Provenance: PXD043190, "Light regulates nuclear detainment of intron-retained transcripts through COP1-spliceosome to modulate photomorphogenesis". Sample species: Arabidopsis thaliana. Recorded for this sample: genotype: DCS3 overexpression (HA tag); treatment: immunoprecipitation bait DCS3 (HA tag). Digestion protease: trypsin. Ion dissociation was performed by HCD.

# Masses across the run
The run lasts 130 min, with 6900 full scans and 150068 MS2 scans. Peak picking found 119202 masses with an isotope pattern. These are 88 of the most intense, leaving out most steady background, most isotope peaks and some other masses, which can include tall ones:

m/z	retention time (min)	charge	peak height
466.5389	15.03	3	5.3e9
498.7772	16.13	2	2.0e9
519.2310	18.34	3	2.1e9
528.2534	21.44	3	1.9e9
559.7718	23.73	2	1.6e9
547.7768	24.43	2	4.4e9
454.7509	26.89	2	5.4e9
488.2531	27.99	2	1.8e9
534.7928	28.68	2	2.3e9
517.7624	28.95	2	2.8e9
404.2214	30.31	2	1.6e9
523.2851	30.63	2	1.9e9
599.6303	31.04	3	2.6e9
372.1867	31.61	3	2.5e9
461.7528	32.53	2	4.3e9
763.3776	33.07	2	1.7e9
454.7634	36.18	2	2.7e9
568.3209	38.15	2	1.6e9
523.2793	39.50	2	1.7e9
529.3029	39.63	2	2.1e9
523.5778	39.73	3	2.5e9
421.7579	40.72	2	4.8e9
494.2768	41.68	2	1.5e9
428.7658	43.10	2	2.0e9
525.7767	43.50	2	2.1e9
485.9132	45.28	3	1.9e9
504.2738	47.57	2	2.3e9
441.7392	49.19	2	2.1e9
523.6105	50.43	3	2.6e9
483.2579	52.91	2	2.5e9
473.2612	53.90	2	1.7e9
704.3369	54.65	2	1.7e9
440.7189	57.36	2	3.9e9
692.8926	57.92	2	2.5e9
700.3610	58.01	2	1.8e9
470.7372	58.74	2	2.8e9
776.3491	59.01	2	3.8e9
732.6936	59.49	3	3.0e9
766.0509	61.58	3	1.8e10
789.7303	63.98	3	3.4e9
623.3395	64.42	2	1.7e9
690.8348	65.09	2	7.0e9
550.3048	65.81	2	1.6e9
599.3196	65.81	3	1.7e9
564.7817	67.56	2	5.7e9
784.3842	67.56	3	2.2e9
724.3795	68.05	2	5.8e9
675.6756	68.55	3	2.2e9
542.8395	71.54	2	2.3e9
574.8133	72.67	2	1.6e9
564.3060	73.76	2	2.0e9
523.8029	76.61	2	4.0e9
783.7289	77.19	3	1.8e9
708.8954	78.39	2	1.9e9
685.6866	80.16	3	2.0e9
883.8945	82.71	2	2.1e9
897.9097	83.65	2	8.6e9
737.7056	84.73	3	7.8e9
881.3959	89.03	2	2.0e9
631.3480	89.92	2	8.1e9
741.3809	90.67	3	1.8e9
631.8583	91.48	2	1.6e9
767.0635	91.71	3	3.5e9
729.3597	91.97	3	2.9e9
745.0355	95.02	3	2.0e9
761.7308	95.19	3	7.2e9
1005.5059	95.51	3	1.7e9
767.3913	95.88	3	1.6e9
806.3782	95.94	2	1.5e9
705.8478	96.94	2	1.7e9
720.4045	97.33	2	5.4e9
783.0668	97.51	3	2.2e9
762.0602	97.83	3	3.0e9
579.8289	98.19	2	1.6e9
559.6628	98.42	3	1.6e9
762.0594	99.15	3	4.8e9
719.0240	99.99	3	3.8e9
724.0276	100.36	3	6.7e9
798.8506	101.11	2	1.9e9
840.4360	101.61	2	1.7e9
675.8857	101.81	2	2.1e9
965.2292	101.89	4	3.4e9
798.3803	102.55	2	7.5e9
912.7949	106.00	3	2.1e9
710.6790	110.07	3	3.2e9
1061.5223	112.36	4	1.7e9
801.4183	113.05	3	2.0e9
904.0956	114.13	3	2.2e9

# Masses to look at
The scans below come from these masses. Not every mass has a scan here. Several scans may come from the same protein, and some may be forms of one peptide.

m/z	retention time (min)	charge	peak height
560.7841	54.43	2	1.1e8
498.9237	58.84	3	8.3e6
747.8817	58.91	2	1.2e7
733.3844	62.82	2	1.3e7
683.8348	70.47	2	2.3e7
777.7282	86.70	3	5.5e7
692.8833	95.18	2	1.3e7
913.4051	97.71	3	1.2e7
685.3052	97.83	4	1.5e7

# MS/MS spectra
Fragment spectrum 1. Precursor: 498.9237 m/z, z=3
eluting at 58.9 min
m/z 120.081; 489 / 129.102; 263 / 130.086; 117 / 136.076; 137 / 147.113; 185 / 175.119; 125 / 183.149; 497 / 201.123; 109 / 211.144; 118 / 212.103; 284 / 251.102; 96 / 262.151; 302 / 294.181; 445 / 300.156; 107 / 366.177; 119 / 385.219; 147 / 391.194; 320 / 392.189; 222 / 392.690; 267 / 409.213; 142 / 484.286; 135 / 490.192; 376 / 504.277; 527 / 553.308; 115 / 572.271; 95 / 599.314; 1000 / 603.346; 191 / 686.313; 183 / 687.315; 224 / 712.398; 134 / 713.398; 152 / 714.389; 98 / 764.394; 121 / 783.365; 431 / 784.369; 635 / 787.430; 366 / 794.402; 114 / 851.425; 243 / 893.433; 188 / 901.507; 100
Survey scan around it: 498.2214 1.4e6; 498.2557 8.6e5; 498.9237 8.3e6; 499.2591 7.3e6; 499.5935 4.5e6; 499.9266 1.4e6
Assigned peaks:
- y1, 147.11
- y2, 294.18
- y4, 572.27
- y5, 686.31
- y6, 783.37
- y6^2+, 392.19
- b4, 385.22
- b5, 484.29
- b6, 599.31
- b7, 712.40
- y1-18, 129.10
- y1-17, 130.09
- y3-18, 391.19
- internal-IP-28, 183.15
- internal-IP, 211.14
- internal-PN, 212.10
- internal-PNYD, 490.19
- immonium F, 120.08
- immonium Y, 136.08
Candidate: KGQAVDIPNYDFK
P(correct): 0.99
Other contenders: -

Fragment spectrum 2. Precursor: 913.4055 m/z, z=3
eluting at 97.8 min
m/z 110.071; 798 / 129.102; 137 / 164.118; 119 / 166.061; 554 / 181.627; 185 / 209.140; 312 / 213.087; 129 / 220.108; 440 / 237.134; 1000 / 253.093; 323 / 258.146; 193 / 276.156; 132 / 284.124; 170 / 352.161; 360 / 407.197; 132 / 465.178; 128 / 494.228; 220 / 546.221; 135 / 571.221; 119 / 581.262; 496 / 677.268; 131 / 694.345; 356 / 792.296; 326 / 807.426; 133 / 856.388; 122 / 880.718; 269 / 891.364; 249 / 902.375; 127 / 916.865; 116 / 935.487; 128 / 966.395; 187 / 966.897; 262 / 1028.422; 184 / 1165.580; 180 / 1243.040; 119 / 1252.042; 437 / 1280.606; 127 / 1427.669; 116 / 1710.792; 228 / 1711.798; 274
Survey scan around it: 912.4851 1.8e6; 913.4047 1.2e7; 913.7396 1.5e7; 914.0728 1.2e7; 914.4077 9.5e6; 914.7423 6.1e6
Assigned peaks:
- y2, 276.16
- y3, 407.20
- y4, 494.23
- y5, 581.26
- y6, 694.35
- y7, 807.43
- y8, 935.49
- y10, 1165.58
- y11, 1280.61
- y12, 1427.67
- y15, 1710.79
- b2, 237.13
- b3, 352.16
- b7, 891.36
- b8, 1028.42
- b15^2+, 902.38
- b16^2+, 966.40
- y1-18, 129.10
- y2-18, 258.15
- y21-17^2+, 1243.04
- a2, 209.14
- internal-PD, 213.09
- internal-HD, 253.09
- internal-PDA, 284.12
- internal-PDAFD, 546.22
- immonium H, 110.07
- b16^2+ iso1, 966.90
- y15 iso1, 1711.80
Candidate: VHDYNFDHPDAFDTEQLLSSMEK
P(correct): 0.99
Other contenders: -

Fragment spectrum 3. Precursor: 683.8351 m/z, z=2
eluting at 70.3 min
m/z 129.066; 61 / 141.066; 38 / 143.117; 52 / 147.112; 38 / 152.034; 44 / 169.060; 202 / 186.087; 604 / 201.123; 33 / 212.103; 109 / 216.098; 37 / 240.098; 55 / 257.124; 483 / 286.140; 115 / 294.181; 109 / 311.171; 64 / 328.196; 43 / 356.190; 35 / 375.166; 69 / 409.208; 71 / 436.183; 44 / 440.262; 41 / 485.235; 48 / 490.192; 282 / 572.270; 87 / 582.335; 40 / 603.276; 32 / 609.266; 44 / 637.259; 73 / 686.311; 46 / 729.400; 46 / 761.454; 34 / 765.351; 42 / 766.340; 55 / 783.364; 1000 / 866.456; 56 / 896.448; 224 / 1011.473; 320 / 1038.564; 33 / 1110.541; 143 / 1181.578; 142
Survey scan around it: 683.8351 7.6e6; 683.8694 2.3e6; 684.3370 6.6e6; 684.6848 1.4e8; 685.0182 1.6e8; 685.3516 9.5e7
Relative to scan 1, the neutral mass is about 128.09 Da lighter. Shared peaks include scan 1's y1, y2, y4, y5 and y6. Moved by the same mass: that scan's b4 to 257.12 (b3 here), b5 to 356.19 (b4 here).
Assigned peaks:
- y1, 147.11
- y2, 294.18
- y3, 409.21
- y4, 572.27
- y5, 686.31
- y6, 783.36
- y7, 896.45
- y8, 1011.47
- y9, 1110.54
- y10, 1181.58
- b2, 186.09
- b3, 257.12
- b4, 356.19
- y6-18, 765.35
- y6-17, 766.34
- b2-17, 169.06
- b3-17, 240.10
- a4, 328.20
- internal-PN, 212.10
- internal-AVD, 286.14
- internal-PNY, 375.17
- internal-PNYD, 490.19
- internal-PNYDF, 637.26
Candidate: GQAVDIPNYDFK
P(correct): 0.99
Other contenders: -

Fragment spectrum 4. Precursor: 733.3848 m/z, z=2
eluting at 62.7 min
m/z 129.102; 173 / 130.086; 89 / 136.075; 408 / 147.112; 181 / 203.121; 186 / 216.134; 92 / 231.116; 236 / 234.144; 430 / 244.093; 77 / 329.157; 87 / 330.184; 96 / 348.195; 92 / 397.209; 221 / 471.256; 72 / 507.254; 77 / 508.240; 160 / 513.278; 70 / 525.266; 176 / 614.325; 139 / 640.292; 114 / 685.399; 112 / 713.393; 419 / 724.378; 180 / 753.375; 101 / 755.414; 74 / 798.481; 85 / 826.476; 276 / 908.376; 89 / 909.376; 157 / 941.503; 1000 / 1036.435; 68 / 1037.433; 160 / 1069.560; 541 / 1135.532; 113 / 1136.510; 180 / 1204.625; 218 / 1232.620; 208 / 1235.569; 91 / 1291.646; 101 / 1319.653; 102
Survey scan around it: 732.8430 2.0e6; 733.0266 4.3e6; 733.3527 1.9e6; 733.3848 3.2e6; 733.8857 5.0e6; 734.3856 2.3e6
Assigned peaks:
- y1, 147.11
- y2, 234.14
- y3, 397.21
- y4, 525.27
- y5, 640.29
- y6, 753.38
- b3, 329.16
- b5, 513.28
- b6, 614.33
- b7, 713.39
- b8, 826.48
- b9, 941.50
- b9^2+, 471.26
- b10, 1069.56
- b11, 1232.62
- b12, 1319.65
- y1-18, 129.10
- y1-17, 130.09
- y2-18, 216.13
- y4-18, 507.25
- y4-17, 508.24
- b7-18^2+, 348.20
- a7, 685.40
- a8, 798.48
- a11, 1204.63
- prec-18^2+, 724.38
- internal-DQ, 244.09
- immonium Y, 136.08
Candidate: GRDIATVLDQYSK
P(correct): 0.99
Other contenders: -

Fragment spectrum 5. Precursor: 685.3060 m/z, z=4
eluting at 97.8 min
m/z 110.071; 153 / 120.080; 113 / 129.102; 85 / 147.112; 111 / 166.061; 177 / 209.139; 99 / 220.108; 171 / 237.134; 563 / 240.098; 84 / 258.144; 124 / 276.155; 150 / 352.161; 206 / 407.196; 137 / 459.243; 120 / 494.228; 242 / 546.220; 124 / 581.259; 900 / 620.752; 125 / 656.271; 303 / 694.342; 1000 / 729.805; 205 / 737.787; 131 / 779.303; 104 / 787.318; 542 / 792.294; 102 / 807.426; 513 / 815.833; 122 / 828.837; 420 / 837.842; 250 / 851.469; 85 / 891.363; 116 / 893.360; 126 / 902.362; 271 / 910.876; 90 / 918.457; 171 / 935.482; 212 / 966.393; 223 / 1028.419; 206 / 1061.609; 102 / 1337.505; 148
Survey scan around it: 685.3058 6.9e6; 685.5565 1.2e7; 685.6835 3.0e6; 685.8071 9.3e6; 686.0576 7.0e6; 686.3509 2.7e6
Same neutral mass as scan 2, in a different charge state and at about the same time. Recurring here: scan 2's b16^2+, y2, y3, y4, y5, y6, y7 and y8.
Assigned peaks:
- y1, 147.11
- y2, 276.16
- y3, 407.20
- y4, 494.23
- y5, 581.26
- y6, 694.34
- y7, 807.43
- y8, 935.48
- b2, 237.13
- b3, 352.16
- b7, 891.36
- b8, 1028.42
- b10^2+, 620.75
- b11^2+, 656.27
- b12^2+, 729.81
- b13^2+, 787.32
- b14^2+, 837.84
- b15^2+, 902.36
- b16^2+, 966.39
- y1-18, 129.10
- y2-18, 258.14
- y8-17, 918.46
- y8-18^2+, 459.24
- b14-18^2+, 828.84
- b15-18^2+, 893.36
- a2, 209.14
- internal-PDAFD, 546.22
- immonium H, 110.07
- immonium F, 120.08
Candidate: VHDYNFDHPDAFDTEQLLSSMEK
P(correct): 0.99
Other contenders: -

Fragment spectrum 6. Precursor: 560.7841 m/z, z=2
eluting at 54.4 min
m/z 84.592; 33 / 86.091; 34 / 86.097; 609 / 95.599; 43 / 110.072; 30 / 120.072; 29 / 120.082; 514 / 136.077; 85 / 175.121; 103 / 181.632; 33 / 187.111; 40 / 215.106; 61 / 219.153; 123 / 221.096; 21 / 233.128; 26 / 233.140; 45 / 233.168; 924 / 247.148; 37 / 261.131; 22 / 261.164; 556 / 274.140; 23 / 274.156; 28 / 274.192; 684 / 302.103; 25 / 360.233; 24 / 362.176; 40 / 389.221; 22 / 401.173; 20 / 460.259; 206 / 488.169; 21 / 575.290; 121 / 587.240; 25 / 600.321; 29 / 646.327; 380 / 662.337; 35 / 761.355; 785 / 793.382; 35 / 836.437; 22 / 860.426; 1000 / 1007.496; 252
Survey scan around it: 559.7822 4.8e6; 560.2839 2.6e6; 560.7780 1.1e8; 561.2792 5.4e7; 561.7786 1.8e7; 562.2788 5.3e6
Assigned peaks:
- y1, 175.12
- y2, 274.19
- y3, 389.22
- y4, 460.26
- y5, 575.29
- y6, 646.33
- y7, 761.36
- y8, 860.43
- y9, 1007.50
- b2, 261.16
- b3, 360.23
- a2, 233.17
- internal-VD-28, 187.11
- internal-VD, 215.11
- internal-FV-28, 219.15
- internal-FV, 247.15
- internal-DAD, 302.10
- internal-FVD, 362.18
- internal-VDAD, 401.17
- immonium L/I, 86.10
- immonium F, 120.08
Candidate: IFVDADADVR
P(correct): 0.99
Other contenders: -

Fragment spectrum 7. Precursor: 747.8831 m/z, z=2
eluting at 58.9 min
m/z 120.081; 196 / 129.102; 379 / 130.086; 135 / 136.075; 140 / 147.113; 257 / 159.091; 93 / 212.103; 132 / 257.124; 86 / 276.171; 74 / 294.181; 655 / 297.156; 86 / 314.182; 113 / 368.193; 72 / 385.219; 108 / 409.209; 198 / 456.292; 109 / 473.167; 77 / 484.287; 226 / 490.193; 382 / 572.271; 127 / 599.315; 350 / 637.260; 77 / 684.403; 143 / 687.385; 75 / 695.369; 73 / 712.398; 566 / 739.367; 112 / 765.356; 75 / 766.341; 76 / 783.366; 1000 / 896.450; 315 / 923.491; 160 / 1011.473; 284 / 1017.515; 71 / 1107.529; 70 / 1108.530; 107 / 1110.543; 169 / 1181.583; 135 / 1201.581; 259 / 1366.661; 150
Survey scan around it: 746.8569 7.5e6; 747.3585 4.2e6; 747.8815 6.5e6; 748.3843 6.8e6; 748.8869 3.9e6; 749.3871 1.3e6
The same neutral mass as scan 1, at another charge and at about the same time. Shared peaks include scan 1's b4, b5, b6, b7, y1, y2, y4 and y6.
Assigned peaks:
- y1, 147.11
- y2, 294.18
- y3, 409.21
- y4, 572.27
- y6, 783.37
- y7, 896.45
- y8, 1011.47
- y9, 1110.54
- y10, 1181.58
- y12, 1366.66
- b3, 314.18
- b4, 385.22
- b5, 484.29
- b6, 599.32
- b7, 712.40
- b9, 923.49
- b11, 1201.58
- y1-18, 129.10
- y1-17, 130.09
- y2-18, 276.17
- y6-18, 765.36
- y6-17, 766.34
- b3-17, 297.16
- b4-17, 368.19
- b7-17, 695.37
- a5, 456.29
- a7, 684.40
- prec-17^2+, 739.37
- internal-PN, 212.10
- internal-GQA, 257.12
- internal-PNYD, 490.19
- internal-PNYDF, 637.26
- immonium F, 120.08
- immonium Y, 136.08
Candidate: KGQAVDIPNYDFK
P(correct): 0.99
Other contenders: -

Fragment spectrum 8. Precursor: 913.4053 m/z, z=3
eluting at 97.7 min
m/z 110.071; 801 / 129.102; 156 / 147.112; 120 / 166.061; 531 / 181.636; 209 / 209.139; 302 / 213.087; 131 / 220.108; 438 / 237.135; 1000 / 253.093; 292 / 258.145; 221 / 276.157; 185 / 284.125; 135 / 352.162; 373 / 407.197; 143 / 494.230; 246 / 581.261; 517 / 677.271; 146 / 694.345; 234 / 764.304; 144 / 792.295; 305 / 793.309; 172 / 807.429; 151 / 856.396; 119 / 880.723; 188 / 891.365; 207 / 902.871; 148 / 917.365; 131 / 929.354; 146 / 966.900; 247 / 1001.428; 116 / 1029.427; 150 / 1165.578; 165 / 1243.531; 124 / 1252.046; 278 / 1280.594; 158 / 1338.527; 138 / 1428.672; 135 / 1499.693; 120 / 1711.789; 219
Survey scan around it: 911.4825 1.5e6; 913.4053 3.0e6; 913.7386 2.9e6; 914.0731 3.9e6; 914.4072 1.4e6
The same precursor as scan 2 and at about the same time. The peaks in common include scan 2's b7, y2, y3, y4, y5, y6, y7 and y10.
Assigned peaks:
- y1, 147.11
- y2, 276.16
- y3, 407.20
- y4, 494.23
- y5, 581.26
- y6, 694.35
- y7, 807.43
- y10, 1165.58
- b2, 237.14
- b3, 352.16
- b7, 891.37
- y1-18, 129.10
- y2-18, 258.15
- a2, 209.14
- internal-PD, 213.09
- internal-HD, 253.09
- internal-PDA, 284.13
- immonium H, 110.07
Candidate: VHDYNFDHPDAFDTEQLLSSMEK
P(correct): 0.99
Other contenders: -

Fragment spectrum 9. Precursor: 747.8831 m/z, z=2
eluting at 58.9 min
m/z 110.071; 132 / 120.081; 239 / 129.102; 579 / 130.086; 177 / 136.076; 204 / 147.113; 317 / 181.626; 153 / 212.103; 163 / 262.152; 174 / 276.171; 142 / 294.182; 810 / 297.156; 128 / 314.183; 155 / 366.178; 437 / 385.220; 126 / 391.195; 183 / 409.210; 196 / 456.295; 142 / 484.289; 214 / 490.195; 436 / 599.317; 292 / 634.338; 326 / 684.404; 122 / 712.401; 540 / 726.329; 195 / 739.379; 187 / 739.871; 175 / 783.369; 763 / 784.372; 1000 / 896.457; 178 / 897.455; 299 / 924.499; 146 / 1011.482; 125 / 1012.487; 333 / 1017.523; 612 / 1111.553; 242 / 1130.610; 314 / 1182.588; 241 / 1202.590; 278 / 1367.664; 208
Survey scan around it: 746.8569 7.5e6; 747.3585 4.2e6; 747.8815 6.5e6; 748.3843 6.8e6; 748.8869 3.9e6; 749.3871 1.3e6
Same precursor as scan 7 and at about the same time. The peaks in common include that scan's b6, b7, y1, y2, y3, y6, y7 and y8.
Assigned peaks:
- y1, 147.11
- y2, 294.18
- y3, 409.21
- y6, 783.37
- y7, 896.46
- y8, 1011.48
- b3, 314.18
- b4, 385.22
- b5, 484.29
- b6, 599.32
- b7, 712.40
- y1-18, 129.10
- y1-17, 130.09
- y2-18, 276.17
- y3-18, 391.20
- b3-17, 297.16
- a5, 456.30
- a7, 684.40
- prec-17^2+, 739.38
- internal-PN, 212.10
- internal-PNYD, 490.20
- immonium F, 120.08
- immonium Y, 136.08
Candidate: KGQAVDIPNYDFK
P(correct): 0.99
Other contenders: -

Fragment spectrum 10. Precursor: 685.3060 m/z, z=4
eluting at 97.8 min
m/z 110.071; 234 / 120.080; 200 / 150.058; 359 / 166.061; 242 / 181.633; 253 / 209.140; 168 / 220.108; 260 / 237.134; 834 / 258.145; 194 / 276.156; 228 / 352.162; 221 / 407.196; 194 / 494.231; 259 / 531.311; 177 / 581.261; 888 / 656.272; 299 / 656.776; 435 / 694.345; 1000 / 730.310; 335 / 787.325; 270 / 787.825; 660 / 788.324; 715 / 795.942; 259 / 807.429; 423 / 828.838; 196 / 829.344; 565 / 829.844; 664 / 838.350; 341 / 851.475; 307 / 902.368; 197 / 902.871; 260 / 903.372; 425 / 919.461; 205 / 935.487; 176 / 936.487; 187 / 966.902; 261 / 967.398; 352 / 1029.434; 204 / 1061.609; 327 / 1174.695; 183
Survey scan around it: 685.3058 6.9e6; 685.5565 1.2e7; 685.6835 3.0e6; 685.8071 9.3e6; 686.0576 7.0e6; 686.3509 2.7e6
The same precursor as scan 5 and at about the same time. The peaks in common include scan 5's b15^2+, y2, y3, y4, y5, y6, y7 and y8.
Assigned peaks:
- y2, 276.16
- y3, 407.20
- y4, 494.23
- y5, 581.26
- y6, 694.35
- y7, 807.43
- y8, 935.49
- b2, 237.13
- b3, 352.16
- b11^2+, 656.27
- b13^2+, 787.33
- b15^2+, 902.37
- y2-18, 258.15
- b14-18^2+, 828.84
- a2, 209.14
- immonium H, 110.07
- immonium F, 120.08
- b11^2+ iso1, 656.78
- b15^2+ iso1, 902.87
- b15^2+ iso2, 903.37
- y8 iso1, 936.49
Candidate: VHDYNFDHPDAFDTEQLLSSMEK
P(correct): 0.99
Other contenders: -

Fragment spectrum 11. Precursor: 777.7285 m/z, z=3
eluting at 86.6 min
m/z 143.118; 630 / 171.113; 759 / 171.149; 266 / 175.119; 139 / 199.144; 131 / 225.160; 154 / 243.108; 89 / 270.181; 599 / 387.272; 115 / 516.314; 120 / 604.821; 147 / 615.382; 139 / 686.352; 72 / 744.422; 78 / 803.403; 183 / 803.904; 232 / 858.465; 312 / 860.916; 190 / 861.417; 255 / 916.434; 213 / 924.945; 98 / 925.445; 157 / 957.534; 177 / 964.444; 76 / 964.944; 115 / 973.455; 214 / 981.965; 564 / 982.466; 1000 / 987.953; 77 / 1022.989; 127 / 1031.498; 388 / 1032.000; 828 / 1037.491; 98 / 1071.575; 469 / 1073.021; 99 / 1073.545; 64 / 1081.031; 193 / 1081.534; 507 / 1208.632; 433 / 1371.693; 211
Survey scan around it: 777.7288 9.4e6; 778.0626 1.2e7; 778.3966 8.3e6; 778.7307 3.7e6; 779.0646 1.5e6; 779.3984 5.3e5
Assigned peaks:
- y1, 175.12
- y3, 387.27
- y4, 516.31
- y5, 615.38
- y6, 744.42
- y7, 858.47
- y8, 957.53
- y9, 1071.58
- y10, 1208.63
- y10^2+, 604.82
- y11, 1371.69
- y11^2+, 686.35
- y13^2+, 803.40
- y14^2+, 860.92
- y15^2+, 924.95
- y16^2+, 981.97
- y17^2+, 1031.50
- y18^2+, 1081.03
- b2, 171.11
- b3, 270.18
- y15-17^2+, 916.43
- y16-17^2+, 973.46
- y17-17^2+, 1022.99
- b17-17^2+, 964.44
- a2, 143.12
- internal-VV-28, 171.15
- internal-VV, 199.14
- internal-NQ, 243.11
- y13^2+ iso1, 803.90
- y14^2+ iso1, 861.42
- y15^2+ iso1, 925.45
- b17-17^2+ iso1, 964.94
- y16^2+ iso1, 982.47
- y17^2+ iso1, 1032.00
Candidate: AVVVNQDSFYHNVNEVELVR
P(correct): 0.99
Other contenders: -

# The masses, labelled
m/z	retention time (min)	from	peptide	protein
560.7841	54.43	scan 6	IFVDADADVR	UKL3
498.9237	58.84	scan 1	KGQAVDIPNYDFK	UKL3
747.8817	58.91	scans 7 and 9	KGQAVDIPNYDFK	UKL3
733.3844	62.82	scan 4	GRDIATVLDQYSK	UKL3
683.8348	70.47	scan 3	GQAVDIPNYDFK	UKL3
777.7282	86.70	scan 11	AVVVNQDSFYHNVNEVELVR	UKL3
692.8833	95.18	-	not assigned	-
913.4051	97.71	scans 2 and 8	VHDYNFDHPDAFDTEQLLSSMEK	UKL3
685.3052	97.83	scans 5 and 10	VHDYNFDHPDAFDTEQLLSSMEK	UKL3

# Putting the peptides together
- Scans 1, 2, 3, 4, 5, 6, 7, 8, 9, 10 and 11: 6 peptides of Uridine kinase-like protein 3 (UKL3, Q8VYB2). These scans cover residues 73-115, 118-130, 169-178 and 191-203 of its 466 residues.